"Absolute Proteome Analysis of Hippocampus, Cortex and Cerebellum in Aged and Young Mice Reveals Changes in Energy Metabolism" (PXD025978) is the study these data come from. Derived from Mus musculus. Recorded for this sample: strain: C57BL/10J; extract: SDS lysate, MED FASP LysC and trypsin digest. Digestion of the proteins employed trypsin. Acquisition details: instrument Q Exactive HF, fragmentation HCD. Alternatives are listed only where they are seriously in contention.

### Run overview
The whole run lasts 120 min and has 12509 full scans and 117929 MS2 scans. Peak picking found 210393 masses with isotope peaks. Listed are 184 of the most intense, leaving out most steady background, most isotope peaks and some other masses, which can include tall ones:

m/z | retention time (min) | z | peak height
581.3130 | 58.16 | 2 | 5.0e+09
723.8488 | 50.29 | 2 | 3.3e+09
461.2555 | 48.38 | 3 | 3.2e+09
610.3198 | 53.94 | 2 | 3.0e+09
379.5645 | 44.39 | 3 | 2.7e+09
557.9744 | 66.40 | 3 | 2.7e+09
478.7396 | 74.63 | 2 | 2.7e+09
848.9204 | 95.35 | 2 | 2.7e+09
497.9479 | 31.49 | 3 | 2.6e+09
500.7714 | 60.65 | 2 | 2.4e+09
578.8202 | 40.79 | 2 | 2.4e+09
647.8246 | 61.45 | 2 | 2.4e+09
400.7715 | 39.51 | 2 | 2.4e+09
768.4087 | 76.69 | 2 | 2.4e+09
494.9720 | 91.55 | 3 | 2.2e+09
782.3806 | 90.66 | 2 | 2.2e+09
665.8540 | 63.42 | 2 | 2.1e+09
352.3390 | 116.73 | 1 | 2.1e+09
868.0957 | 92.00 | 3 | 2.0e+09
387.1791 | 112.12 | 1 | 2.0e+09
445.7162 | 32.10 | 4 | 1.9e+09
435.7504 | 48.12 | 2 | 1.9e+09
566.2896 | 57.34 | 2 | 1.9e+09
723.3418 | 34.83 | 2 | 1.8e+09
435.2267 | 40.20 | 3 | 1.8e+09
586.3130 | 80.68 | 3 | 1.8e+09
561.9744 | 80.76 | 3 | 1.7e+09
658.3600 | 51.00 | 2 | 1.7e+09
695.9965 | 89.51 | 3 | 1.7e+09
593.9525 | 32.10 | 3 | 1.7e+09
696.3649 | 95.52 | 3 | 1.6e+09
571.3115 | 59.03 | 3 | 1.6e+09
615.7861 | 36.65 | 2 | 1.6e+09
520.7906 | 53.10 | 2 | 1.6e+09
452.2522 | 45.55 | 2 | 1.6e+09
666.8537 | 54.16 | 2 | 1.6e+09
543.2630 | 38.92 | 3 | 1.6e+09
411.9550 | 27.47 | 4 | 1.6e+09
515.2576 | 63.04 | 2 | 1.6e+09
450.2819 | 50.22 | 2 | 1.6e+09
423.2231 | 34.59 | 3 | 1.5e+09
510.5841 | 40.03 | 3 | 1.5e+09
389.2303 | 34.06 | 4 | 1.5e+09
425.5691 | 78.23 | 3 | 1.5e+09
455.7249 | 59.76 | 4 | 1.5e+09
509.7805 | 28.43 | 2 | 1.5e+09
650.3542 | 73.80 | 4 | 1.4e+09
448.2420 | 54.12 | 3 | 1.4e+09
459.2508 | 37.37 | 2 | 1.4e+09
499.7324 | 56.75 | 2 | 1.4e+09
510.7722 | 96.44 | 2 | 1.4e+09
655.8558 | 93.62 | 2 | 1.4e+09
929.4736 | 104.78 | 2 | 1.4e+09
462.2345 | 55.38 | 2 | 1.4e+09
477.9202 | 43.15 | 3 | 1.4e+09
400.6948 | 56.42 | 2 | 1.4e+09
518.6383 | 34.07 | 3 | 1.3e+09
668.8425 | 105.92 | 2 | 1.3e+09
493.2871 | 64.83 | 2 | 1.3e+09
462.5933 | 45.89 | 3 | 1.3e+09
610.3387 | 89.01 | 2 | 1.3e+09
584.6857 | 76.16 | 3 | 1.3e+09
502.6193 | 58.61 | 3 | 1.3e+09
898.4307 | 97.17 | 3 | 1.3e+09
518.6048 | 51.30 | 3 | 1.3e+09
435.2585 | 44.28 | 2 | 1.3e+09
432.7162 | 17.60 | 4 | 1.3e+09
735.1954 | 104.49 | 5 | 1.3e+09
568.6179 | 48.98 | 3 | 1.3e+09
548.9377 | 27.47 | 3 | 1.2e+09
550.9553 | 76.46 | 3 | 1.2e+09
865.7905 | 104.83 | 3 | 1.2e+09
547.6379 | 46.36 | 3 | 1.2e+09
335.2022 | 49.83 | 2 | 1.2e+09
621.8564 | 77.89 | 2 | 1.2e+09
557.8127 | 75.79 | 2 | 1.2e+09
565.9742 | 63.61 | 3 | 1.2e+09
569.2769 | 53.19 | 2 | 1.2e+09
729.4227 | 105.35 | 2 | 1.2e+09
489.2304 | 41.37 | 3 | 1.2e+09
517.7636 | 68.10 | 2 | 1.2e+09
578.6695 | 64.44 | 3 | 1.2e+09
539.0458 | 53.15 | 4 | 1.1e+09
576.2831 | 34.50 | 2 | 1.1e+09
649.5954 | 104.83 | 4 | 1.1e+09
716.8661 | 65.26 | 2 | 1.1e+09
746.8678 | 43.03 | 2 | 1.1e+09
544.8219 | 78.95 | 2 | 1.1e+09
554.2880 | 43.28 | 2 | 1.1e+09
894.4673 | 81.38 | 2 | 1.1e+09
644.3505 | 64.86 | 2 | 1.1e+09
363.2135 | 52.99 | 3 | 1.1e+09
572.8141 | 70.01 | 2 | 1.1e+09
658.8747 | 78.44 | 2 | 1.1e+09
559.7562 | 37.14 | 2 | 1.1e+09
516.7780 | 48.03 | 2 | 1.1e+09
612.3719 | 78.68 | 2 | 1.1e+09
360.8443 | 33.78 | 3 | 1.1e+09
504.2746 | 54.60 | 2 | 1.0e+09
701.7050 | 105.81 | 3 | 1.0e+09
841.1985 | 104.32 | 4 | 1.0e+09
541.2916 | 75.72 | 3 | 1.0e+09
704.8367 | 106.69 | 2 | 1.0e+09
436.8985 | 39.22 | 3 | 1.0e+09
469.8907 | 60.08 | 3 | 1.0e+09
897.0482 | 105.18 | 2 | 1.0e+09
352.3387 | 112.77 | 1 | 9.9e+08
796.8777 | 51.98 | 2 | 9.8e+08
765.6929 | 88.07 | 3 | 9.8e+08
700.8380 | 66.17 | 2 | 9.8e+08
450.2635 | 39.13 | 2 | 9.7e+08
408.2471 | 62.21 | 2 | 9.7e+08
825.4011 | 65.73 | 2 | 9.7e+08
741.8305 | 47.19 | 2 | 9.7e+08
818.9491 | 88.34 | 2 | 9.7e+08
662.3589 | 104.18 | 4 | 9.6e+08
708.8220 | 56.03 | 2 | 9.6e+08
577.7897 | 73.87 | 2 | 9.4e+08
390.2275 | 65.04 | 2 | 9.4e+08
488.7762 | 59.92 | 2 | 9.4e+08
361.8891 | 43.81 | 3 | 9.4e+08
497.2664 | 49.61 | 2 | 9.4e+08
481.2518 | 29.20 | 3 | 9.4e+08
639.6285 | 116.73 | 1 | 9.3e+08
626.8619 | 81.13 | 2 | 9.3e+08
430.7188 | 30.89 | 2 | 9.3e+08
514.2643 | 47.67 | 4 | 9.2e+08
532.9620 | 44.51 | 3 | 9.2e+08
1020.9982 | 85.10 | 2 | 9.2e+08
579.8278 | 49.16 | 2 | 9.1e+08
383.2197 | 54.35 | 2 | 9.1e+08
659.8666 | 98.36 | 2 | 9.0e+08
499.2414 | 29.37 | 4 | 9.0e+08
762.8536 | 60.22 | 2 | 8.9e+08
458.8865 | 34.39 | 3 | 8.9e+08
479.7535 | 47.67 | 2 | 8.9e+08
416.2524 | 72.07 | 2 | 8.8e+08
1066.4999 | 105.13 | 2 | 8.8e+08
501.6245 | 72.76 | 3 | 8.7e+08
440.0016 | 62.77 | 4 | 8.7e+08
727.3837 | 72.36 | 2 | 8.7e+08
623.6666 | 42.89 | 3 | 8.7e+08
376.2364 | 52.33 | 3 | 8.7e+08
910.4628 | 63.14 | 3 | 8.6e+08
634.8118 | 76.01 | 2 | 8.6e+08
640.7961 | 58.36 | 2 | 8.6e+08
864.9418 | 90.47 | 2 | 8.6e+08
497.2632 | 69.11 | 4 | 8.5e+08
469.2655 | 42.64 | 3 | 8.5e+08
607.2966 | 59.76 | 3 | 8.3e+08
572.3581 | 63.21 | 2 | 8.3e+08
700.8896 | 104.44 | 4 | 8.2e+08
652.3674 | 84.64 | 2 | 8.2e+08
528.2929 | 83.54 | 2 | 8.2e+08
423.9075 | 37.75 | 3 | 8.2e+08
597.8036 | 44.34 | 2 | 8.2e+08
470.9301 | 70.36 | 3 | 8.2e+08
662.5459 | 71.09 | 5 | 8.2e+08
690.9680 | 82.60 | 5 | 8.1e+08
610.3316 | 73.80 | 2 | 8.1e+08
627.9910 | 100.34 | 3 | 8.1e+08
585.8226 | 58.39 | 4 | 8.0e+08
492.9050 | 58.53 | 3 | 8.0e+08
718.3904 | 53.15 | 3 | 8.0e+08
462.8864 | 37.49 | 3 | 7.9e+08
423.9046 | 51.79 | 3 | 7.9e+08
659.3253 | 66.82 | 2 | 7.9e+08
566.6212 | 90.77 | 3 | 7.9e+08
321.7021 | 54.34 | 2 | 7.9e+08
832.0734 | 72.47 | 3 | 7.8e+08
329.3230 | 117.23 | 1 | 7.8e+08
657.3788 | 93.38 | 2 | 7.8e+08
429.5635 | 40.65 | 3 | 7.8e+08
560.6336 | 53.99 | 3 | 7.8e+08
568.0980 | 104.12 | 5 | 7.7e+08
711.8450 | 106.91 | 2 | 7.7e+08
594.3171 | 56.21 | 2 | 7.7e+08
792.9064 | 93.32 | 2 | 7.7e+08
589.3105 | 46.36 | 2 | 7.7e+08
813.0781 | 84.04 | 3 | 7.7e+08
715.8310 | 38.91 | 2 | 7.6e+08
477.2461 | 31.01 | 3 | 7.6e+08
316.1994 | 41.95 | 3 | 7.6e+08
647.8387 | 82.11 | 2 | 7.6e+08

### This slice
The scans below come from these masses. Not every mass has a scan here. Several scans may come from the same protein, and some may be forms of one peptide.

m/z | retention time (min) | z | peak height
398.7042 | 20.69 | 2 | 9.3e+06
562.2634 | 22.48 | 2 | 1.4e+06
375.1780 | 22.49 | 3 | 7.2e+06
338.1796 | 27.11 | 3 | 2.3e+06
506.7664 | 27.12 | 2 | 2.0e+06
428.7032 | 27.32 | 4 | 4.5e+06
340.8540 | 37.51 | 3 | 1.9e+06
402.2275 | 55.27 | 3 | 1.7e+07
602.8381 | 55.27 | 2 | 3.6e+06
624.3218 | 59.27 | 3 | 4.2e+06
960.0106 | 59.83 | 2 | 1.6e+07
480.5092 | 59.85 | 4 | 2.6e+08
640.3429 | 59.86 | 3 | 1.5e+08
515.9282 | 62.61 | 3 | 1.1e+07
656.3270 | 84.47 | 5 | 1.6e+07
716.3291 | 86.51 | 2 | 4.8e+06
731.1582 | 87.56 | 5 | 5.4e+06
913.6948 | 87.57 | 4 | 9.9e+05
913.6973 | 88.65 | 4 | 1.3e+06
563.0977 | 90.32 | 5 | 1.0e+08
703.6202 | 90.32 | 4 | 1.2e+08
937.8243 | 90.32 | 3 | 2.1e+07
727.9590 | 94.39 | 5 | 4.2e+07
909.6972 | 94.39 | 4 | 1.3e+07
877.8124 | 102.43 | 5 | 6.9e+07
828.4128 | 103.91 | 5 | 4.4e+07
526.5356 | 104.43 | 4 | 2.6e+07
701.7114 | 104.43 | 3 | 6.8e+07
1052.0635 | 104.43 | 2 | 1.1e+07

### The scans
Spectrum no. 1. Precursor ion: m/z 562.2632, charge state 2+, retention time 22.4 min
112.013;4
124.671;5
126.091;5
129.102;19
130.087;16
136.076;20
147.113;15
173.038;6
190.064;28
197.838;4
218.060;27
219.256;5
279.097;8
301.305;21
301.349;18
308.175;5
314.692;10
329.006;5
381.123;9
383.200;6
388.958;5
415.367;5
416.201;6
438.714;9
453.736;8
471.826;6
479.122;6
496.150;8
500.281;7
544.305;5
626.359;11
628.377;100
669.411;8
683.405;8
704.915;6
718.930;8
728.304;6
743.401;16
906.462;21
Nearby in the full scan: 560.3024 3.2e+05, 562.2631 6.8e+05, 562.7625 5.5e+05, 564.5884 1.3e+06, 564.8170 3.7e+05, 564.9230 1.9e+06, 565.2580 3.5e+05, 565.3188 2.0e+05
Peak annotations: y5 628.38, a2 190.06, b2 218.06, y7 906.46, imm Y 136.08, y1-H2O 129.10, y6 743.40, y1-NH3 130.09, y1 147.11, y5^2+ 314.69, b3 381.12, b4 496.15, internal-YD 279.10, y7^2+ 453.74, b4-NH3 479.12, internal-PER 383.20
Peptide candidates:
  NCYDPERVK (98%)
Source protein: Clathrin heavy chain 1 (Cltc, Q68FD5)

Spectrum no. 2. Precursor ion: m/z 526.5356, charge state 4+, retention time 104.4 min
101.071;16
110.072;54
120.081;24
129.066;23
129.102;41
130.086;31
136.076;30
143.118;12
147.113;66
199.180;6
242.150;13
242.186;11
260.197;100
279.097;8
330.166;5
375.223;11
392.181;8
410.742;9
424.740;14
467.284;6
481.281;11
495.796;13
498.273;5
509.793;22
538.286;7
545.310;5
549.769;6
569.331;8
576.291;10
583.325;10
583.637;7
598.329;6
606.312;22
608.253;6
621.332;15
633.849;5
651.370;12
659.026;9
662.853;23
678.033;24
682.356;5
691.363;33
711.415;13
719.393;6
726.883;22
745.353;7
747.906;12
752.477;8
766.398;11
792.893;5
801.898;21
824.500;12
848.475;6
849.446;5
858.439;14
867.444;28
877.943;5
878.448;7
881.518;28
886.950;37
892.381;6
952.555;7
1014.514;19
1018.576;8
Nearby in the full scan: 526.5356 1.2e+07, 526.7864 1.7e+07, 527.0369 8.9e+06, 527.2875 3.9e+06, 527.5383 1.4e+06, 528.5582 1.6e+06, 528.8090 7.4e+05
Peak annotations: y2 260.20, y1 147.11, imm H 110.07, y1-H2O 129.10, y1-NH3 130.09, imm Y 136.08, y7 867.44, imm F 120.08, y17^3+ 678.03, b2 129.07, b13^2+ 726.88, y8 1014.51, a2 101.07, y15^3+ 621.33, b3 242.15, y5 651.37, y3 375.22, y6 766.40, y2-H2O 242.19, y9^2+ 576.29, y16^3+ 659.03, internal-YD 279.10, internal-DLY 392.18, y4 538.29, b9 952.56, y14^3+ 583.64, internal-TDL 330.17, b10^2+ 545.31
Peptide candidates:
  AGLLQRALEHFTDLYDIK (99%)
Source protein: Clathrin heavy chain 1 (Cltc, Q68FD5)

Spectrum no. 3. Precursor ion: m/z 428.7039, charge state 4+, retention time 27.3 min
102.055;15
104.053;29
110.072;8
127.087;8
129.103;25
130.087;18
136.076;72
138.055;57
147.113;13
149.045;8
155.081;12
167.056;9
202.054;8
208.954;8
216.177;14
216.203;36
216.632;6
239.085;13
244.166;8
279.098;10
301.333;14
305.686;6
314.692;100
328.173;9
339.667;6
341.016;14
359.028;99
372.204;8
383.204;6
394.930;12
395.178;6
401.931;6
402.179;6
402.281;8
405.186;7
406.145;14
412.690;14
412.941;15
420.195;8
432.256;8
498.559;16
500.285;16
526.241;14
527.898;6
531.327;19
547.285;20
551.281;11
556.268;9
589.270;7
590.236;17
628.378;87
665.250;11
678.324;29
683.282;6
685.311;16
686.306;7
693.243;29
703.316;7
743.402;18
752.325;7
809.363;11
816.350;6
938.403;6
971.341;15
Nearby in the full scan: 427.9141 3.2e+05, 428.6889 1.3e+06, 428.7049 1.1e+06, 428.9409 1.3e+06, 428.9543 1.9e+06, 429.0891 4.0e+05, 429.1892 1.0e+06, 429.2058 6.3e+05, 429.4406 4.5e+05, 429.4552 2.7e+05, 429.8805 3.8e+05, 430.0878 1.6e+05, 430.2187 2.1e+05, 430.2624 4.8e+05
Against scan 1, this peptide measures about 588.27 Da heavier. Recurring here: that scan's y1, y5, y5^2+ and y6.
Peak annotations: y5^2+ 314.69, y5 628.38, imm Y 136.08, y1-H2O 129.10, y4 531.33, y1-NH3 130.09, y6 743.40, b6-H2O 685.31, imm E 102.06, y1 147.11, y3 402.28, y6^2+ 372.20, b6 703.32, b5 589.27, internal-PER 383.20, y5-H2O^2+ 305.69
Peptide candidates:
  ICRESNCYDPERVK (99%)
Source protein: Clathrin heavy chain 1 (Cltc, Q68FD5)
Likely co-fragmented peptide: AM(ox)GNRPMEMMDREK (4+, m/z 428.69): y3 432.26, y4 547.29, y5 678.32, y6 809.36, y7 938.40

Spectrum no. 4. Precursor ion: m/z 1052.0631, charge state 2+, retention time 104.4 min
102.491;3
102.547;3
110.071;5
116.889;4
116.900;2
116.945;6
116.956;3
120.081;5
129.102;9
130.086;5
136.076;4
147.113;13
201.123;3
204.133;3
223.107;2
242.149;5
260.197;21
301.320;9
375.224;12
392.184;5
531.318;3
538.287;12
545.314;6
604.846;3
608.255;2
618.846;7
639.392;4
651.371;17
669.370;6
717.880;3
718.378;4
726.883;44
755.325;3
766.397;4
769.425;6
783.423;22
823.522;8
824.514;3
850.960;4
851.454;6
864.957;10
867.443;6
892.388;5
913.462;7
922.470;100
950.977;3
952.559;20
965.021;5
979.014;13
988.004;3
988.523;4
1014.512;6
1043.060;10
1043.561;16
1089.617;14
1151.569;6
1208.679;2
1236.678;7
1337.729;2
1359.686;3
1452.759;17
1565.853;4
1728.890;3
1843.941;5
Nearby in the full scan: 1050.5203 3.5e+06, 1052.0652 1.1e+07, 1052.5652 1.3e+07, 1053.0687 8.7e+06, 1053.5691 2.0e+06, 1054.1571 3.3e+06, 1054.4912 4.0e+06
The same neutral mass as scan 2, at another charge and at about the same time. Shared peaks include that scan's y1, y2, y3, y4, y5, y6, y7 and y8.
Peak annotations: b16^2+ 922.47, b13^2+ 726.88, b14^2+ 783.42, y2 260.20, b9 952.56, y5 651.37, b13 1452.76, precursor-NH3^2+ 1043.56, b10 1089.62, y1 147.11, b17^2+ 979.01, y4 538.29, y3 375.22, b15^2+ 864.96, precursor-H2O^2+ 1043.06, y1-H2O 129.10, b8 823.52, b11 1236.68, b11^2+ 618.85, b16-H2O^2+ 913.46, y9 1151.57, y7 867.44, b10^2+ 545.31, y8 1014.51, b12^2+ 669.37, b16 1843.94, imm H 110.07, internal-DLY 392.18, b3 242.15, imm F 120.08, y1-NH3 130.09, b6 639.39, y6 766.40, b14 1565.85, b13-H2O^2+ isotope 718.38, imm Y 136.08, b13-H2O^2+ 717.88, b15 1728.89, b12 1337.73
Peptide candidates:
  AGLLQRALEHFTDLYDIK (99%)
Source protein: Clathrin heavy chain 1 (Cltc, Q68FD5)

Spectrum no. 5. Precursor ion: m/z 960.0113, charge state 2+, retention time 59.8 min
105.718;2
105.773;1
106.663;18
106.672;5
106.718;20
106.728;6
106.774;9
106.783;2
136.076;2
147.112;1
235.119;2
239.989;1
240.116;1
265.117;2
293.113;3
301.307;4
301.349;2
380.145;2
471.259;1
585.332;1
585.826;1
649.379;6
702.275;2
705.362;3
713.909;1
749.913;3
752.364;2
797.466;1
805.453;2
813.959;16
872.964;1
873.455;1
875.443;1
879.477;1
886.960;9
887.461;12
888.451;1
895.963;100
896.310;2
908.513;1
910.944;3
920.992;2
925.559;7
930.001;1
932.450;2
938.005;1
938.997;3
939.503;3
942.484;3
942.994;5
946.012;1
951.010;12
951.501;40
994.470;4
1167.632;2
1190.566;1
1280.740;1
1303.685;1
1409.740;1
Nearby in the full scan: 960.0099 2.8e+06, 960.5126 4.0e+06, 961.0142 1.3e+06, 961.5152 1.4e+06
Peak annotations: precursor-NH3^2+ 951.50, y14^2+ 813.96, b15^2+ isotope 887.46, precursor-H2O^2+ 951.01, b15^2+ 886.96, y8 925.56, y11^2+ 649.38, b8 994.47, b2 293.11, b3 380.15, y14-NH3^2+ 805.45, a2 265.12, y10-NH3 1167.63, imm Y 136.08, y1 147.11
Peptide candidates:
  YESLELCRPVLQQGRK (99%)
Source protein: Clathrin heavy chain 1 (Cltc, Q68FD5)

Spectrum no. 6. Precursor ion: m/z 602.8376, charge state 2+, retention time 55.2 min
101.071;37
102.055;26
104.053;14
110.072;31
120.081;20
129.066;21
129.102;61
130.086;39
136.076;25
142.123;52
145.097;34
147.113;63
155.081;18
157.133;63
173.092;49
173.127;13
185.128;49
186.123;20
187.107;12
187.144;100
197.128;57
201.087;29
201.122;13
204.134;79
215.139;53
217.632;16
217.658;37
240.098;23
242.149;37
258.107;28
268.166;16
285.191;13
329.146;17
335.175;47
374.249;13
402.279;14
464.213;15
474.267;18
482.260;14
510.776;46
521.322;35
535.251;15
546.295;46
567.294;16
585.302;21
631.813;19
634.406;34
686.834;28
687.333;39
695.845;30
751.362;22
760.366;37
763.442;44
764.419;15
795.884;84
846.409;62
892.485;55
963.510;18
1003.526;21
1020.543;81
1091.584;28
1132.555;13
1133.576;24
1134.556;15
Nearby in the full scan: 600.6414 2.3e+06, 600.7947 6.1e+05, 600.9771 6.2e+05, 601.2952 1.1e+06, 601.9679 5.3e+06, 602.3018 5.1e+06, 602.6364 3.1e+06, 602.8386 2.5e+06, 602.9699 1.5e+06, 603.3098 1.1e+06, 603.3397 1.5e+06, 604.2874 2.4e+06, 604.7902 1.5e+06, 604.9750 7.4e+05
Peak annotations: y9 1020.54, y1 147.11, a2 157.13, y1-H2O 129.10, y7 892.49, b2 185.13, y10^2+ 546.30, y9^2+ 510.78, y6 763.44, y1-NH3 130.09, b3 242.15, y4 521.32, y5 634.41, internal-GAE 258.11, y10 1091.58, imm E 102.06, internal-GAE-H2O 240.10, y9-NH3 1003.53, imm F 120.08, y8 963.51, internal-AGAE 329.15, y8^2+ 482.26, y3 374.25
Peptide candidates:
  LAGAEELFARK (99%)
Source protein: Clathrin heavy chain 1 (Cltc, Q68FD5)

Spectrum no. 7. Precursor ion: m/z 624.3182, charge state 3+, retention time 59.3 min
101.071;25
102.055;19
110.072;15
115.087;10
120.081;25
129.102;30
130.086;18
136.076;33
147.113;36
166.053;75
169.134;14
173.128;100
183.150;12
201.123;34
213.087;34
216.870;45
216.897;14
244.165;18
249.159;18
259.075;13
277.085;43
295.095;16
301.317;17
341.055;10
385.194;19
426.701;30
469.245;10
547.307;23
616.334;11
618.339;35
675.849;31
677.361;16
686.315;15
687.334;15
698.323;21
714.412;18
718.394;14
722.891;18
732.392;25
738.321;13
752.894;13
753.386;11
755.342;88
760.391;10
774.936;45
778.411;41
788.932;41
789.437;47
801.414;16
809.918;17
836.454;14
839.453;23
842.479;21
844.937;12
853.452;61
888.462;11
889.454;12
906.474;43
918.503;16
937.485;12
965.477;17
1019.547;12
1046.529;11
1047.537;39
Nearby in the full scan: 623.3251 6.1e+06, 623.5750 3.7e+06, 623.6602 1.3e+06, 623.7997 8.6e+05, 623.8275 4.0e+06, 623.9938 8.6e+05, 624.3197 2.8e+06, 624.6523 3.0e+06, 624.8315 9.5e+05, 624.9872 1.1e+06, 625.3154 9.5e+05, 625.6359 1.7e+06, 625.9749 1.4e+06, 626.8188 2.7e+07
Peak annotations: b7 755.34, y1 166.05, b15^2+ 853.45, b14^2+ isotope 789.44, y7 906.47, y2-H2O 277.09, b14^2+ 788.93, y6 778.41, b12^2+ 675.85, b8^2+ 426.70, b13^2+ 732.39, imm Q 101.07, b6 698.32, imm E 102.06, b3 385.19, y6-CH4SO 714.41, b9 965.48, y5 677.36, y2 295.10, b7-NH3 738.32, a9 937.49, b15-NH3^2+ 844.94, y8 1019.55, y7-NH3 889.45, y7-H2O 888.46
Peptide candidates:
  NNRPSEGPLQTRLLEM(ox) (99%)
Source protein: Clathrin heavy chain 1 (Cltc, Q68FD5)

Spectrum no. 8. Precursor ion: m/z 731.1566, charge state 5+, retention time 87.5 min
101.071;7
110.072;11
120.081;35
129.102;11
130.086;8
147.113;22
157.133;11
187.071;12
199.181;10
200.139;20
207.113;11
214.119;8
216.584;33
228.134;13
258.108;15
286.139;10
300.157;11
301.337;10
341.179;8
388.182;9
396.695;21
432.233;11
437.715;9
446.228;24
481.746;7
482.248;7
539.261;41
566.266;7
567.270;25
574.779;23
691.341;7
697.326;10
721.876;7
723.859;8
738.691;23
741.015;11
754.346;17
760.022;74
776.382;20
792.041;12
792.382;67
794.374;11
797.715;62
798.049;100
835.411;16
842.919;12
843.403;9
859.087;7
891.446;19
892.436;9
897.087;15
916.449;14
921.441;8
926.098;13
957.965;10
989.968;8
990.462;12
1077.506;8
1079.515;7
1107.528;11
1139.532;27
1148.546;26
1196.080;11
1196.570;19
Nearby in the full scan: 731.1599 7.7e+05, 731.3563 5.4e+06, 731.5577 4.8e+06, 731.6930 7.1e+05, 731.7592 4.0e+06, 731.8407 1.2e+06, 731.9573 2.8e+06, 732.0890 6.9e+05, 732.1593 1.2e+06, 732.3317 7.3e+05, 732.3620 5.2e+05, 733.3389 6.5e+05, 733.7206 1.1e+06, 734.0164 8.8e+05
Peak annotations: y20^3+ isotope 798.05, y19^3+ 760.02, b7 792.38, y20^3+ 797.72, b10^2+ 539.26, imm F 120.08, y19^2+ 1139.53, b11 1148.55, b5 567.27, b8^2+ 446.23, b11^2+ 574.78, y1 147.11, b7^2+ 396.70, a2 200.14, b8 891.45, y21^3+ 835.41, internal-ADA 258.11, y15^2+ 916.45, b2 228.13, y14^2+ 842.92, internal-AD 187.07, y16^2+ isotope 990.46, y19-CH4SO^2+ 1107.53, internal-DAI 300.16, y1-H2O 129.10, y20^2+ 1196.08, y18^3+ 741.02, imm H 110.07, internal-VAD 286.14, y16-CH4SO^2+ 957.97, b8-NH3^2+ 437.72, b7-NH3^2+ 388.18, y12^2+ 723.86, y1-NH3 130.09, b10 1077.51, y16^2+ 989.97, imm Q 101.07, y6 691.34, y22^3+ 859.09, b11-NH3^2+ 566.27, b9^2+ isotope 482.25, b9^2+ 481.75
Peptide candidates:
  NLMHAPQVADAILGNQM(ox)FTHYDRAHIAQLCEK (99%)
Source protein: Clathrin heavy chain 1 (Cltc, Q68FD5)

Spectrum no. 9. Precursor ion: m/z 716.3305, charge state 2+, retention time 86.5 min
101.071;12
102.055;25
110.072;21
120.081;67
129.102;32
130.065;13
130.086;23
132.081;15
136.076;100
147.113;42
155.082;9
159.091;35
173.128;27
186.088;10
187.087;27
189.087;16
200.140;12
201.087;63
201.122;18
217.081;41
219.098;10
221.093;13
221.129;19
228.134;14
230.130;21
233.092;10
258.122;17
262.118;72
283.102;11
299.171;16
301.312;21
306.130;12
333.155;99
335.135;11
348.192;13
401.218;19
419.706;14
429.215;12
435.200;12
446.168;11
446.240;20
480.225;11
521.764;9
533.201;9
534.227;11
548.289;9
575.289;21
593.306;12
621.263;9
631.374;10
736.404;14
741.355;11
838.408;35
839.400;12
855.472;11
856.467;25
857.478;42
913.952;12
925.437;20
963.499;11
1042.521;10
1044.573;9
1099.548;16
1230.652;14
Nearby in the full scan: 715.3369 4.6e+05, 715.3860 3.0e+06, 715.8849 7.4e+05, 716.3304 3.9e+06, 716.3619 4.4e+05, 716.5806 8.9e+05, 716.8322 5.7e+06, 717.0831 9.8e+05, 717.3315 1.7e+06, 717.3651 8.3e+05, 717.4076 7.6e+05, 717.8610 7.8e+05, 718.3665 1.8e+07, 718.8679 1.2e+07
Peak annotations: imm Y 136.08, b3 333.16, b2 262.12, imm F 120.08, y2-H2O 201.09, imm E 102.06, b4 446.24, internal-NAL 299.17, b5 593.31, b4-NH3 429.22, y3 306.13, imm Q 101.07, internal-GNY 335.14, y2 219.10
Peptide candidates:
  FNALFAQGNYSEA (99%)
Source protein: Clathrin heavy chain 1 (Cltc, Q68FD5)

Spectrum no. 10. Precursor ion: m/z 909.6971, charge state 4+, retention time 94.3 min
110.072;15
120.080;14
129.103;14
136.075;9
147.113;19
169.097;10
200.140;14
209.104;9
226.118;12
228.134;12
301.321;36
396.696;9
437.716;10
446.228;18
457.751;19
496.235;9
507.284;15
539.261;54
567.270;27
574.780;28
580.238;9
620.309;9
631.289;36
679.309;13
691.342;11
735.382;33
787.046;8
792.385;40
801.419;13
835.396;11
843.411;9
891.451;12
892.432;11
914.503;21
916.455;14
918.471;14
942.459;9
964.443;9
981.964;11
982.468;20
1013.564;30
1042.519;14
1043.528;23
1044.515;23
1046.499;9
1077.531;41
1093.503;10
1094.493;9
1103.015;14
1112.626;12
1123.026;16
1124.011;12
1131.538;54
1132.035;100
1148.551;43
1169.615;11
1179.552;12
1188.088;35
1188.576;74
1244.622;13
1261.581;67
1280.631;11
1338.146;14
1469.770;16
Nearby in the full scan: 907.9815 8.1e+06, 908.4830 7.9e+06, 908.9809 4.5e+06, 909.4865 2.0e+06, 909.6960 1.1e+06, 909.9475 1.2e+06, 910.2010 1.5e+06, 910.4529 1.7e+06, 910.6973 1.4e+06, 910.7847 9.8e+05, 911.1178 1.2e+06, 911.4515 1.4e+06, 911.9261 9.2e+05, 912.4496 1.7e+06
Relative to scan 8, this peptide measures about 15.99 Da lighter. Recurring here: that scan's b8, b8^2+, b10^2+, b11, b11^2+, y1, y6 and y15^2+. Shifted by that mass, divided by the ion's charge: scan 8's y16^2+ to 981.96, y19^2+ to 1131.54, y20^2+ to 1188.09.
Peak annotations: y19^2+ isotope 1132.04, y19^2+ 1131.54, b10^2+ 539.26, b11 1148.55, b10 1077.53, b7 792.39, y20^2+ 1188.09, b11^2+ 574.78, b5 567.27, b26^3+ 982.47, y1 147.11, b8^2+ 446.23, y19-NH3^2+ 1123.03, imm H 110.07, imm F 120.08, y18^2+ 1103.02, y15^2+ 916.46, a2 200.14, y1-H2O 129.10, y21^2+ 1244.62, b2 228.13, y20-NH3^2+ 1179.55, internal-PQ 226.12, b8 891.45, y16^2+ 981.96, y6 691.34, internal-AP 169.10, b8-NH3^2+ 437.72, b7^2+ 396.70, b4 496.24, y18-NH3^2+ 1094.49, internal-HA 209.10, imm Y 136.08, y5 620.31
Peptide candidates:
  NLMHAPQVADAILGNQMFTHYDRAHIAQLCEK (90%)
Source protein: Clathrin heavy chain 1 (Cltc, Q68FD5)

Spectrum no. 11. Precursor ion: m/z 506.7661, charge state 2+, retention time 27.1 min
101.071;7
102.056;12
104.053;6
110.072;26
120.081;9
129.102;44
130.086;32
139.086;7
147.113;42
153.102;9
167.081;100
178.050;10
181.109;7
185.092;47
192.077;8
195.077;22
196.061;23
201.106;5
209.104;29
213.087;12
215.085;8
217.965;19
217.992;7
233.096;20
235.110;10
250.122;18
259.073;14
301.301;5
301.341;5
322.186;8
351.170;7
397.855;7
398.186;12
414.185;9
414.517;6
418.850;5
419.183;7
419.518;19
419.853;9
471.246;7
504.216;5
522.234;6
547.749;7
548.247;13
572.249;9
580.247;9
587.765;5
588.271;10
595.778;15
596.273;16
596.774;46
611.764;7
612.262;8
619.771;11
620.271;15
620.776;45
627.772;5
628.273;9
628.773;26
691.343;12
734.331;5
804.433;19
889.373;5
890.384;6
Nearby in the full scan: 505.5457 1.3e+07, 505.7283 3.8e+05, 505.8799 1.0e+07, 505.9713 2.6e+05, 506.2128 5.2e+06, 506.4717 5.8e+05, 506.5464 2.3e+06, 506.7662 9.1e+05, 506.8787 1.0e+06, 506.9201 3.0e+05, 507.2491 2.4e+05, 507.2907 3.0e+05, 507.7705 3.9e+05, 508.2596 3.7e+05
Peak annotations: y1-H2O 129.10, y1 147.11, y1-NH3 130.09, b2 209.10, imm H 110.07, y7 804.43, imm E 102.06, y6 691.34, b3 322.19, a2 181.11, imm Q 101.07, y8^2+ 471.25
Peptide candidates:
  AHIAQLCEK (95%)
Source protein: Clathrin heavy chain 1 (Cltc, Q68FD5)

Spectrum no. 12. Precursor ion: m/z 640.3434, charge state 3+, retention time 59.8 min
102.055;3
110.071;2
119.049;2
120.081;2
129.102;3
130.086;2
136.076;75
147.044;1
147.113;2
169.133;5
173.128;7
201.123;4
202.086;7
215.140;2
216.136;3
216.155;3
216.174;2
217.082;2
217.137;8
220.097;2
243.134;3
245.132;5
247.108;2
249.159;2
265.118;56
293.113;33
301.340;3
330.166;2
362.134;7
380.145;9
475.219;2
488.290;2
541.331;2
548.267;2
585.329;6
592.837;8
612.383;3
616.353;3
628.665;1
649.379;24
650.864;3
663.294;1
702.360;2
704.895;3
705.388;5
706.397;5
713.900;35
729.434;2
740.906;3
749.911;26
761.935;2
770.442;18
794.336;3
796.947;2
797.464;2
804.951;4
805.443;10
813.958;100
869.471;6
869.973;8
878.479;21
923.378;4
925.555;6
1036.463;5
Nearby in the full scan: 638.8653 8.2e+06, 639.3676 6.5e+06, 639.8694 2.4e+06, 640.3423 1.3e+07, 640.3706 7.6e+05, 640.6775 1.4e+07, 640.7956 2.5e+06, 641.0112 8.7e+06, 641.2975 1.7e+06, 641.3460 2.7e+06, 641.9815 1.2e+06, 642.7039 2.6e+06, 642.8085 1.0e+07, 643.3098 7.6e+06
The same neutral mass as scan 5, in a different charge state and at about the same time. The peaks in common include that scan's b2, b3, y1, y8, y11^2+ and y14^2+.
Peak annotations: y14^2+ 813.96, imm Y 136.08, a2 265.12, y12^2+ 713.90, b2 293.11, y11^2+ 649.38, y15^2+ 878.48, y13^2+ 770.44, y14-NH3^2+ 805.44, b3 380.15, y10^2+ 592.84, y15-NH3^2+ 869.97, internal-SL-CO 173.13, b3-H2O 362.13, y15-H2O^2+ 869.47, y8 925.56, y12-NH3^2+ 705.39, y14-H2O^2+ 804.95, internal-SL 201.12, imm E 102.06, internal-LE 243.13, y1-H2O 129.10, y12-H2O^2+ 704.90, y5 616.35, y1 147.11, internal-ESL 330.17, internal-LE-CO 215.14, y13-NH3^2+ 761.94, y9^2+ 541.33, y4 488.29, b4-H2O 475.22, y1-NH3 130.09, internal-ES 217.08, y6 729.43
Peptide candidates:
  YESLELCRPVLQQGRK (99%)
Source protein: Clathrin heavy chain 1 (Cltc, Q68FD5)
Likely co-fragmented peptide: LMIEMDGTENK (2+, m/z 640.80): b2 245.13, y5 548.27, y6 663.29, y7 794.34, y8 923.38, y9 1036.46

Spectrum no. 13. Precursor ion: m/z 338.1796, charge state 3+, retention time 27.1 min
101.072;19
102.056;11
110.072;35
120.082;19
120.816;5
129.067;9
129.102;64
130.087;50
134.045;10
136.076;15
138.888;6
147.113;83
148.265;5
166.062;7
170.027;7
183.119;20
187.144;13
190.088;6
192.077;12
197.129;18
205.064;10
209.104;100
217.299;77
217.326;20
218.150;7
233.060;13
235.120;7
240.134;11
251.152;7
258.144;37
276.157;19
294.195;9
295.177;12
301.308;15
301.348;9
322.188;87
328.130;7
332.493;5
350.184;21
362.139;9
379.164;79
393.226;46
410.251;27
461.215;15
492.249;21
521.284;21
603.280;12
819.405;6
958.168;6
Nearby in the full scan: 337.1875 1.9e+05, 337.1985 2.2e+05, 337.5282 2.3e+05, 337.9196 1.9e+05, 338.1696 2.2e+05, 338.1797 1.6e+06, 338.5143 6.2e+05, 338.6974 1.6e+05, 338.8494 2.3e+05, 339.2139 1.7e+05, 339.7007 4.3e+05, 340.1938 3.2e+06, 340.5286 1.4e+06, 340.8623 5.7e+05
The same neutral mass as scan 11, at another charge and at about the same time. The peaks in common include scan 11's b2, b3 and y1.
Peak annotations: b2 209.10, b3 322.19, y1 147.11, y3 379.16, y1-H2O 129.10, y1-NH3 130.09, b4 393.23, y2-H2O 258.14, imm H 110.07, y4 492.25, b5 521.28, imm Q 101.07, y2 276.16, internal-CE 233.06, y5-NH3 603.28, imm E 102.06, internal-CE-CO 205.06, y3-NH3 362.14, a3 294.20, internal-HI 251.15, y3^2+ 190.09
Peptide candidates:
  AHIAQLCEK (99%)
Source protein: Clathrin heavy chain 1 (Cltc, Q68FD5)

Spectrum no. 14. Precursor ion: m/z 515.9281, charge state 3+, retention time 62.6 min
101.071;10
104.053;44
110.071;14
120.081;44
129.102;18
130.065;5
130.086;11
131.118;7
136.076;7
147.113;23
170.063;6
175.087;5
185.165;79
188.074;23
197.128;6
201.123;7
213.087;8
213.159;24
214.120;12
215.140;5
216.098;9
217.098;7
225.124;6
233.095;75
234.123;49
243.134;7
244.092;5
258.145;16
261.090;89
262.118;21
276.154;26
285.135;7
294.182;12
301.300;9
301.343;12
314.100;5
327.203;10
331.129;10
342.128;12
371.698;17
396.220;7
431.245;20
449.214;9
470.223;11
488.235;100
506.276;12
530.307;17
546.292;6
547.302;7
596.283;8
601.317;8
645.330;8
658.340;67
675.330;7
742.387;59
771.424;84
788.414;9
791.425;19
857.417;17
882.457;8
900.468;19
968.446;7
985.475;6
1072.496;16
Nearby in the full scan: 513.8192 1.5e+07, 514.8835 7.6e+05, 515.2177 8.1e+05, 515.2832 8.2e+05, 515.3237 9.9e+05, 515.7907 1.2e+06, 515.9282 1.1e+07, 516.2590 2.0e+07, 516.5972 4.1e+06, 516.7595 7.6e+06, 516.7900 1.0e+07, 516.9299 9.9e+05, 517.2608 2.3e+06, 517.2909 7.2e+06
Peak annotations: a2 185.17, y6 742.39, imm F 120.08, b2 213.16, y1 147.11, y3 431.25, y1-H2O 129.10, y4 530.31, y6^2+ 371.70, y7 857.42, y9 1072.50, imm H 110.07, y2 294.18, y1-NH3 130.09, b3 327.20, imm Q 101.07, internal-PDVH 449.21, y5 645.33, internal-PDVHF 596.28, y8-NH3 968.45, y8 985.48
Peptide candidates:
  IVNFSQDPDVHFK (99%)
Source protein: Clathrin heavy chain 1 (Cltc, Q68FD5)

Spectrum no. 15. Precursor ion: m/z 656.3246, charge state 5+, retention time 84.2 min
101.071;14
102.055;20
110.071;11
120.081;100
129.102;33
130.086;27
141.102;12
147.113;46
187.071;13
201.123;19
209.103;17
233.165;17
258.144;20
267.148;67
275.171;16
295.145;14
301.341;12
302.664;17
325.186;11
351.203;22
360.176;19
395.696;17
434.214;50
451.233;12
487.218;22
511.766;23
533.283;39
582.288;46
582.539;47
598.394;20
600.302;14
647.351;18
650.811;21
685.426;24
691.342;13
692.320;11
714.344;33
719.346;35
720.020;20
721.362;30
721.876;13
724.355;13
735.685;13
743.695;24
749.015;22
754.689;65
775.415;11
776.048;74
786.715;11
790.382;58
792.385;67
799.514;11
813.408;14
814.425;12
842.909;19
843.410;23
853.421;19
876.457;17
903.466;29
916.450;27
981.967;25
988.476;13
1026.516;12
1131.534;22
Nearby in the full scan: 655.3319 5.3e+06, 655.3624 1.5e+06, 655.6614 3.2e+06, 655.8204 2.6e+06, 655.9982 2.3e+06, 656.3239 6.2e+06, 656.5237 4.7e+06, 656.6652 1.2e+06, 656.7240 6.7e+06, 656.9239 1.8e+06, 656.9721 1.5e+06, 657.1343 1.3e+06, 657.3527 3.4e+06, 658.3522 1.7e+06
Against scan 10, this peptide measures about 358.17 Da lighter. The peaks in common include that scan's y1, y6, y16^2+ and y19^2+. Shifted by that mass, divided by the ion's charge: scan 10's b5 to 209.10 (b2 here), b7 to 434.21 (b4 here), b8 to 533.28 (b5 here), b8^2+ to 267.15 (b5^2+ here), b10 to 719.35 (b7 here).
Peak annotations: imm F 120.08, b5^2+ 267.15, y13^2+ 792.39, y19^3+ 754.69, b8 790.38, b4 434.21, y1 147.11, internal-PQVADA 582.29, b5 533.28, b7 719.35, y1-H2O 129.10, b9 903.47, y1-NH3 130.09, b17^2+ 916.45, y16^2+ 981.97, y14^2+ isotope 843.41, y19^2+ 1131.53, imm E 102.06, y2-H2O 258.14, y14^2+ 842.91, b7^2+ 360.18, b8^2+ 395.70, b6^2+ 302.66, b2 209.10, imm Q 101.07, y6 691.34, internal-AD 187.07, y18^3+ 735.69, internal-PQV 325.19, imm H 110.07
Peptide candidates:
  HAPQVADAILGNQMFTHYDRAHIAQLCEK (99%)
Source protein: Clathrin heavy chain 1 (Cltc, Q68FD5)

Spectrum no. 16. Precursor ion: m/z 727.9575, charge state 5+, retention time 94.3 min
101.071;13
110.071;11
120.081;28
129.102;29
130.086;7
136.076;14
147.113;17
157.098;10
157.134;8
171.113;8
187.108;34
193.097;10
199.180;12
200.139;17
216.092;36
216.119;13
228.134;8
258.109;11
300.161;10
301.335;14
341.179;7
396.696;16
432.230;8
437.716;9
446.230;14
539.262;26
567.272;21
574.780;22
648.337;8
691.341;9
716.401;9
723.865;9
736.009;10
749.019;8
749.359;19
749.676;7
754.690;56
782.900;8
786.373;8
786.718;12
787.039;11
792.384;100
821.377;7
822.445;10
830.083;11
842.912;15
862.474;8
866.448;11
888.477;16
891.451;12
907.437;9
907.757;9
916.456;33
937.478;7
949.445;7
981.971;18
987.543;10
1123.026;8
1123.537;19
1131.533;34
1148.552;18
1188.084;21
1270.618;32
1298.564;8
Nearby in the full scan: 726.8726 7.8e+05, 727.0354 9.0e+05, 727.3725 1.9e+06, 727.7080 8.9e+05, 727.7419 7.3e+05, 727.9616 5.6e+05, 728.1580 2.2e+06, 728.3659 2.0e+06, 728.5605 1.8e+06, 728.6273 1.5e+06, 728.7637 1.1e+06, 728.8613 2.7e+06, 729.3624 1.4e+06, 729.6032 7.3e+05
Same neutral mass as scan 10, in a different charge state and at about the same time. Shared peaks include that scan's b11, b11^2+, y1, y6, y15^2+, y16^2+, y19^2+ and y20^2+.
Peak annotations: b7 792.38, y19^3+ 754.69, y19^2+ 1131.53, y15^2+ 916.46, y1-H2O 129.10, imm F 120.08, b10^2+ 539.26, b11^2+ 574.78, b5 567.27, y20^2+ 1188.08, y19-NH3^2+ isotope 1123.54, b11 1148.55, y16^2+ 981.97, a2 200.14, y1 147.11, b7^2+ 396.70, y14^2+ 842.91, b8^2+ 446.23, imm Y 136.08, imm Q 101.07, b8 891.45, imm H 110.07, internal-ADA 258.11, y21^3+ 830.08, y6 691.34, y15-H2O^2+ 907.44, b8-NH3^2+ 437.72, y12^2+ 723.87, y19-NH3^2+ 1123.03, internal-VA 171.11, b2 228.13, y1-NH3 130.09
Peptide candidates:
  NLMHAPQVADAILGNQMFTHYDRAHIAQLCEK (90%)
Source protein: Clathrin heavy chain 1 (Cltc, Q68FD5)

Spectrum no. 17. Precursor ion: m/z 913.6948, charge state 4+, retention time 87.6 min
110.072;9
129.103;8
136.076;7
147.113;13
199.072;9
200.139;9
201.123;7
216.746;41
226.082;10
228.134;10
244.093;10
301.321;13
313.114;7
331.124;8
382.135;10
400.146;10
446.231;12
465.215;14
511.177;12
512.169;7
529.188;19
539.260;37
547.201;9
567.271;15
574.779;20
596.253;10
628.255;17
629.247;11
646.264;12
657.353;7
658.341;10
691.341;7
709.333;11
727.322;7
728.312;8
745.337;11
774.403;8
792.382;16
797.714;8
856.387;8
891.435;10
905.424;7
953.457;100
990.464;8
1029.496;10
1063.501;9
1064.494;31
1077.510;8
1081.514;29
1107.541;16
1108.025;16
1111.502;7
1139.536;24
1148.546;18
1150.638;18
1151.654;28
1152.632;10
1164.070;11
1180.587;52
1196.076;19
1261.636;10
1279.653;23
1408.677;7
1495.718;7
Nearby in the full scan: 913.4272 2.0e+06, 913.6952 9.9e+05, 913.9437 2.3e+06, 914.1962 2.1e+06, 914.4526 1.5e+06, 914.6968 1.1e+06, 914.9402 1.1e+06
Same neutral mass as scan 8, at another charge and at about the same time. Shared peaks include scan 8's b10^2+, b11, b11^2+, y1, y6, y19^2+, y20^2+ and y20^3+.
Peak annotations: b10^2+ 539.26, y19^2+ 1139.54, b11^2+ 574.78, y20^2+ 1196.08, b11 1148.55, b7 792.38, b5 567.27, y1 147.11, b8^2+ 446.23, y20-CH4SO^2+ 1164.07, b2 228.13, b12 1261.64, a2 200.14, imm H 110.07, b10 1077.51, y1-H2O 129.10, y20^3+ 797.71, y6 691.34, imm Y 136.08
Peptide candidates:
  NLMHAPQVADAILGNQM(ox)FTHYDRAHIAQLCEK (75%)
  NLMHAPQVADAILGNQMFTH(ox)YDRAHIAQLCEK (5%)
  NLMHAPQVADAILGNQMFTHYDRAH(ox)IAQLCEK (5%)
Localization is not certain.
Source protein: Clathrin heavy chain 1 (Cltc, Q68FD5)

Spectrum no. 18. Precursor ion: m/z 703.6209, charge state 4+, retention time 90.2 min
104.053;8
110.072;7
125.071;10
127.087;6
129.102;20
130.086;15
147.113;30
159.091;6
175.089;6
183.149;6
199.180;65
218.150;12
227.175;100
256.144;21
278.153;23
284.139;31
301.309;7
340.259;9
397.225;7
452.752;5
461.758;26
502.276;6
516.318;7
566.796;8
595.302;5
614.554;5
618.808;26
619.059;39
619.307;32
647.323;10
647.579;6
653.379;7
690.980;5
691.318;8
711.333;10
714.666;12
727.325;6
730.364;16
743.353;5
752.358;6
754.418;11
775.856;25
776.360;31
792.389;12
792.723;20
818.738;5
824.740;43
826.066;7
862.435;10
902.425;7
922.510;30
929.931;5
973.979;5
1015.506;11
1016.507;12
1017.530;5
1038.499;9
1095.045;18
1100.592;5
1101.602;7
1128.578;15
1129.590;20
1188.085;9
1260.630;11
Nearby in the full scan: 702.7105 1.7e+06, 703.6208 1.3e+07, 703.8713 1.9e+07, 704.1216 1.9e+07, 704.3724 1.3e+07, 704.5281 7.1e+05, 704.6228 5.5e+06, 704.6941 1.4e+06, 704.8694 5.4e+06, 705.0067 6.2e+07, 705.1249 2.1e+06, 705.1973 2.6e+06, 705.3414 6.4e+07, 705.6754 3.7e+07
Peak annotations: b2 227.18, a2 199.18, y22^3+ 824.74, y22^4+ isotope 619.06, y22^4+ 2nd isotope 619.31, internal-PW 284.14, y9 922.51, y1 147.11, y22^4+ 618.81, y9^2+ 461.76, internal-PW-CO 256.14, y21^3+ isotope 792.72, y1-H2O 129.10, y20^2+ 1095.05, y20^3+ 730.36, y1-NH3 130.09, y21^3+ 792.39, y2 218.15, y7 754.42, y23^3+ 862.44, b3 340.26, y21^2+ 1188.09, y19^2+ 1038.50, internal-LPW 397.23, y6 653.38, imm H 110.07, y5 516.32, imm W 159.09, y18^2+ 973.98, y9-H2O^2+ 452.75
Peptide candidates:
  LLLPWLEARIHEGCEEPATHNALAK (99%)
Source protein: Clathrin heavy chain 1 (Cltc, Q68FD5)

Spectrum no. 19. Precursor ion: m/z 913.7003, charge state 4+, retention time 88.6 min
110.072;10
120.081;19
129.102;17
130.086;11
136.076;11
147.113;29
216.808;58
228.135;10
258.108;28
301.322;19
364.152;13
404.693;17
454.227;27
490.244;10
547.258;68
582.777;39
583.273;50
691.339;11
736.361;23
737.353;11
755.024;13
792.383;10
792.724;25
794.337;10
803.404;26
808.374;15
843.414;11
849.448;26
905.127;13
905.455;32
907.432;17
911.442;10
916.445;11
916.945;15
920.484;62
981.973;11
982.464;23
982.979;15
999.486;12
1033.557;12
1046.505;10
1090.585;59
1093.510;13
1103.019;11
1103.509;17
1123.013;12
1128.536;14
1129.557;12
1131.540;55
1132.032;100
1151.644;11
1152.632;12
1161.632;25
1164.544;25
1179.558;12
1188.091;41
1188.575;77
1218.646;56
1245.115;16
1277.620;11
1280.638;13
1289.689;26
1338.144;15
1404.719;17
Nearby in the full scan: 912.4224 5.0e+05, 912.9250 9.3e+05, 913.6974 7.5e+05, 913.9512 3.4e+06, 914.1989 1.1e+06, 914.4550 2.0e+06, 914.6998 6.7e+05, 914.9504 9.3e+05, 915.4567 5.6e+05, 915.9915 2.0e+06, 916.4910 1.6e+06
The same neutral mass as scan 8, in a different charge state. A modification may sit on another residue here, which would move the fragments between the two sites. Recurring here: that scan's b2, y1, y6 and y15^2+.
Peak annotations: y19^2+ isotope 1132.03, b10^2+ 547.26, y19^2+ 1131.54, b5 583.27, y20^2+ 1188.09, b11^2+ 582.78, y1 147.11, internal-ADA 258.11, b8^2+ 454.23, b11 1164.54, imm F 120.08, b7^2+ 404.69, b8 907.43, y1-H2O 129.10, b20^2+ 1103.51, y15^2+ isotope 916.95, b7 808.37, b10 1093.51, y19-NH3^2+ 1123.01, y20-NH3^2+ 1179.56, y1-NH3 130.09, y18^2+ 1103.02, y6 691.34, y16^2+ 981.97, y15^2+ 916.45, b12 1277.62, imm Y 136.08, b2 228.14, y13^2+ 792.38, imm H 110.07
Peptide candidates:
  NLM(ox)HAPQVADAILGNQMFTHYDRAHIAQLCEK (75%)
  NLMH(ox)APQVADAILGNQMFTHYDRAHIAQLCEK (15%)
Localization is not certain.
Source protein: Clathrin heavy chain 1 (Cltc, Q68FD5)

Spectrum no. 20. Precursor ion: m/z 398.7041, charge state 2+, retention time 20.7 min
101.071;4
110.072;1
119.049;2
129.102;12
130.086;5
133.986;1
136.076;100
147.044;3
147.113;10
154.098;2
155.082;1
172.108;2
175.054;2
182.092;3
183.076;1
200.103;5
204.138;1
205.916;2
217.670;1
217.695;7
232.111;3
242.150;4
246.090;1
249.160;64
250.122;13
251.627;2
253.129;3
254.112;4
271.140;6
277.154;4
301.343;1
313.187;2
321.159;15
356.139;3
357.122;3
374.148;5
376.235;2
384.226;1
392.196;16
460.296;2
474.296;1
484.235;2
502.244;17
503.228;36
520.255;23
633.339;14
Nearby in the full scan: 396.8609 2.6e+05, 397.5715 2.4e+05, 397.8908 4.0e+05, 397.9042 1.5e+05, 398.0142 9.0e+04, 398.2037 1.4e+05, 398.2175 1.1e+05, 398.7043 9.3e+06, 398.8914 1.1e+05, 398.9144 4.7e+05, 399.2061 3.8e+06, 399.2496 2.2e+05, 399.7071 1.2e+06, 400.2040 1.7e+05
Peak annotations: imm Y 136.08, a2 249.16, y5-NH3 503.23, y5 520.26, y4 392.20, y3 321.16, y6 633.34, y2 250.12, y1-H2O 129.10, y1 147.11, internal-QAA 271.14, internal-QA 200.10, y1-NH3 130.09, internal-QAAC 374.15, b2 277.15, imm Q 101.07, internal-IQ 242.15, y2-H2O 232.11, internal-QA-CO 172.11, internal-IQA 313.19, internal-AC 175.05, internal-AAC 246.09, internal-IQAA 384.23
Peptide candidates:
  YIQAACK (99%)
Source protein: Clathrin heavy chain 1 (Cltc, Q68FD5)

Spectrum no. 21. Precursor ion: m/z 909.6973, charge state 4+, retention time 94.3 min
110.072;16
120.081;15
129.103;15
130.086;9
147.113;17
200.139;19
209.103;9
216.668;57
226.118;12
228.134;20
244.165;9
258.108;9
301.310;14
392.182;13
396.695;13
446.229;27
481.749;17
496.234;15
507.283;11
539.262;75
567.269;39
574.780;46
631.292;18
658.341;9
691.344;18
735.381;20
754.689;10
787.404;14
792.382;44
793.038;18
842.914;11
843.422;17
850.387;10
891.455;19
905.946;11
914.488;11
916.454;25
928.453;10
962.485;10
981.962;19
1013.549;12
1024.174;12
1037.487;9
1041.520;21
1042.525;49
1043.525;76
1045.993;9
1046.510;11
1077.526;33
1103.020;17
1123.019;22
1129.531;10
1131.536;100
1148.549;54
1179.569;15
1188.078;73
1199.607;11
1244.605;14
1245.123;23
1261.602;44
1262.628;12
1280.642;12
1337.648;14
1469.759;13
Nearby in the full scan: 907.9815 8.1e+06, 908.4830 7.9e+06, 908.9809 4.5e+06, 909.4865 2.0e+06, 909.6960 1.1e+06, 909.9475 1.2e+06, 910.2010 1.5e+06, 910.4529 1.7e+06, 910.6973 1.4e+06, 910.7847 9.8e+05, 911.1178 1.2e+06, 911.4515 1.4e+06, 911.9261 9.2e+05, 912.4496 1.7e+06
The same precursor as scan 10 and at about the same time. Recurring here: scan 10's y1, y6, y15^2+, y16^2+, y18^2+, y19^2+, y20^2+ and y21^2+.
Peak annotations: y19^2+ 1131.54, b10^2+ 539.26, y20^2+ 1188.08, b11 1148.55, b11^2+ 574.78, b7 792.38, b5 567.27, b8^2+ 446.23, y15^2+ 916.45, y19-NH3^2+ 1123.02, b2 228.13, a2 200.14, y16^2+ 981.96, b8 891.46, y6 691.34, y1 147.11, y14^2+ isotope 843.42, y18^2+ 1103.02, b9^2+ 481.75, imm H 110.07, imm F 120.08, y20-NH3^2+ 1179.57, y1-H2O 129.10, b4 496.23, y7-NH3 787.40, y23^2+ 1337.65, y21^2+ 1244.61, b7^2+ 396.70, internal-PQ 226.12, y14^2+ 842.91, b9 962.49, y19^3+ 754.69, y17-NH3^2+ 1037.49, y17^2+ 1045.99, internal-HA 209.10, y1-NH3 130.09, internal-ADA 258.11
Peptide candidates:
  NLMHAPQVADAILGNQMFTHYDRAHIAQLCEK (99%)
Source protein: Clathrin heavy chain 1 (Cltc, Q68FD5)

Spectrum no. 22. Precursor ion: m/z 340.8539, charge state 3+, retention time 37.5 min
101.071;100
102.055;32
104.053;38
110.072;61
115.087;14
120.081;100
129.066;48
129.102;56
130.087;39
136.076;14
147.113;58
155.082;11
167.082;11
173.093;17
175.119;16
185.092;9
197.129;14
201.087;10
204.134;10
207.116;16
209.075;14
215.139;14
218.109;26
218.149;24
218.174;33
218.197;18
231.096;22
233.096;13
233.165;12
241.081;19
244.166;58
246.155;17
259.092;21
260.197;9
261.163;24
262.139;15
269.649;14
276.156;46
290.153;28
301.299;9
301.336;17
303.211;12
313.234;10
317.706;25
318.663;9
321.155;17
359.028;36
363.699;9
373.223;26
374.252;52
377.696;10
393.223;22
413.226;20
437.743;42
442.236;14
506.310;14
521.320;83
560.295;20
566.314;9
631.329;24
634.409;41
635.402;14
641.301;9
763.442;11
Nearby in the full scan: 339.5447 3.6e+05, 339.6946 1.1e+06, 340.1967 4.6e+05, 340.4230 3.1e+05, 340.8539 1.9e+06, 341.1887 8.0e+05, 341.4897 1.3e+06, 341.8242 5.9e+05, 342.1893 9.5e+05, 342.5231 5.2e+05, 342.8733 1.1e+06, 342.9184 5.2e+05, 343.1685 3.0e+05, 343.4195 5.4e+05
Against scan 6, this peptide measures about 184.12 Da lighter. Shared peaks include scan 6's y1, y3, y4, y5 and y6.
Peak annotations: a2 101.07, imm F 120.08, y4 521.32, y1 147.11, y1-H2O 129.10, y3 374.25, b2 129.07, y7-H2O^2+ 437.74, y5 634.41, y1-NH3 130.09, imm E 102.06, y6-H2O^2+ 373.22, y5^2+ 317.71, y4^2+ 261.16, y2 303.21, y6 763.44
Peptide candidates:
  GAEELFARK (99%)
Source protein: Clathrin heavy chain 1 (Cltc, Q68FD5)

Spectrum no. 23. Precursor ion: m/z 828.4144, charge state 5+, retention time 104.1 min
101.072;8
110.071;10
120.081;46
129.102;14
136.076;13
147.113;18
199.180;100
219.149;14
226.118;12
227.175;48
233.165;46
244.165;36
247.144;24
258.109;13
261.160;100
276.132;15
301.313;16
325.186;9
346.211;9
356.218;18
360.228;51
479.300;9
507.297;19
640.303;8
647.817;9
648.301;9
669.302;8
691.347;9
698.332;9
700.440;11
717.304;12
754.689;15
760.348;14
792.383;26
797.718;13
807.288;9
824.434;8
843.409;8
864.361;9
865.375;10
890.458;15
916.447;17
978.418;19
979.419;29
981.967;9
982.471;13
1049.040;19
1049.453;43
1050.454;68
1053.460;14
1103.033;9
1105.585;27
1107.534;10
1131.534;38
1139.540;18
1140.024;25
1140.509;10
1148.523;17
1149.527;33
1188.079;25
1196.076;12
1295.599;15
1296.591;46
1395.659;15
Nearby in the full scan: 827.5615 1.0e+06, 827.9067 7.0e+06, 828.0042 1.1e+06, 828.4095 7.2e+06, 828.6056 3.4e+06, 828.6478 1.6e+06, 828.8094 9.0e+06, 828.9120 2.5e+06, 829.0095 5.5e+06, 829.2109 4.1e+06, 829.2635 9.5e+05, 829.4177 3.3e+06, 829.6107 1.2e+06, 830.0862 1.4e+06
Compared with scan 8, this peptide measures about 486.29 Da heavier. Shared peaks include scan 8's y1, y6 and y15^2+.
Peak annotations: a2 199.18, b2 227.18, imm F 120.08, y19^2+ 1131.53, y13^2+ 792.38, y20^2+ 1188.08, y1 147.11, b3 356.22, y15^2+ 916.45, y19^3+ 754.69, y1-H2O 129.10, imm Y 136.08, y16^2+ isotope 982.47, internal-ADA 258.11, imm H 110.07, y6 691.35, y16^2+ 981.97, b11^2+ 647.82, internal-PQV 325.19, b7-H2O 843.41, imm Q 101.07
Peptide candidates:
  LLEMNLM(ox)HAPQVADAILGNQMFTHYDRAHIAQLCEK (50%)
  LLEM(ox)NLMHAPQVADAILGNQMFTHYDRAHIAQLCEK (40%)
Localization is not certain.
Source protein: Clathrin heavy chain 1 (Cltc, Q68FD5)
Likely co-fragmented peptide: FLVFVANFDENDPK (2+, m/z 827.91): y2 244.17, b2 261.16, b3 360.23, b4 507.30, y6 717.30, y8 978.42, y9 1049.45, y10 1148.52

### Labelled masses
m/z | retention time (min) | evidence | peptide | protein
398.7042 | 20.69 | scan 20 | YIQAACK | Cltc
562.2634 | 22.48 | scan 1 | NCYDPERVK | Cltc
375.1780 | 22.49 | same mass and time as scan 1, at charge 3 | NCYDPERVK | Cltc
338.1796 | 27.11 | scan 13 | AHIAQLCEK | Cltc
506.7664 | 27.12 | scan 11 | AHIAQLCEK | Cltc
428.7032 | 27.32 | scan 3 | ICRESNCYDPERVK | Cltc
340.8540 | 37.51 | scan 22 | GAEELFARK | Cltc
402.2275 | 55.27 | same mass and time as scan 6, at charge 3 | LAGAEELFARK | Cltc
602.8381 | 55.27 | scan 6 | LAGAEELFARK | Cltc
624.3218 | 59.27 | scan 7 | NNRPSEGPLQTRLLEM(ox) | Cltc
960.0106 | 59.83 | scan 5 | YESLELCRPVLQQGRK | Cltc
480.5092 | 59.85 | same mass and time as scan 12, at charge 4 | YESLELCRPVLQQGRK | Cltc
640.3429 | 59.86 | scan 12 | YESLELCRPVLQQGRK | Cltc
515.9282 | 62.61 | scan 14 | IVNFSQDPDVHFK | Cltc
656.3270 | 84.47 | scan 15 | HAPQVADAILGNQMFTHYDRAHIAQLCEK | Cltc
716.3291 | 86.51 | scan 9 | FNALFAQGNYSEA | Cltc
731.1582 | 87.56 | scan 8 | NLMHAPQVADAILGNQM(ox)FTHYDRAHIAQLCEK | Cltc
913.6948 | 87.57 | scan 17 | NLMHAPQVADAILGNQM(ox)FTHYDRAHIAQLCEK (site uncertain) | Cltc
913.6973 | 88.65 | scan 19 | NLM(ox)HAPQVADAILGNQMFTHYDRAHIAQLCEK (site uncertain) | Cltc
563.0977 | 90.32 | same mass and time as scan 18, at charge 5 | LLLPWLEARIHEGCEEPATHNALAK | Cltc
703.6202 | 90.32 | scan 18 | LLLPWLEARIHEGCEEPATHNALAK | Cltc
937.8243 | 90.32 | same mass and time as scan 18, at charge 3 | LLLPWLEARIHEGCEEPATHNALAK | Cltc
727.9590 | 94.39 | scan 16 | NLMHAPQVADAILGNQMFTHYDRAHIAQLCEK | Cltc
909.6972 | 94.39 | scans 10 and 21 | NLMHAPQVADAILGNQMFTHYDRAHIAQLCEK | Cltc
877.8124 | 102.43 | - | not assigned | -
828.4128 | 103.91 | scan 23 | LLEMNLM(ox)HAPQVADAILGNQMFTHYDRAHIAQLCEK (site uncertain) | Cltc
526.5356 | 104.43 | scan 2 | AGLLQRALEHFTDLYDIK | Cltc
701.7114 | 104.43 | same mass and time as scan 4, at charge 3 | AGLLQRALEHFTDLYDIK | Cltc
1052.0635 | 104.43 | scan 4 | AGLLQRALEHFTDLYDIK | Cltc

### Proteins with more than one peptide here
- Scans 1, 2, 3, 4, 5, 6, 7, 8, 9, 10, 11, 12, 13, 14, 15, 16, 17, 18, 19, 20, 21, 22 and 23: 15 peptides of Clathrin heavy chain 1 (Cltc, Q68FD5). These scans cover residues 357-380, 430-445, 572-637, 718-737, 747-760 and 857-881 of its 1675 residues.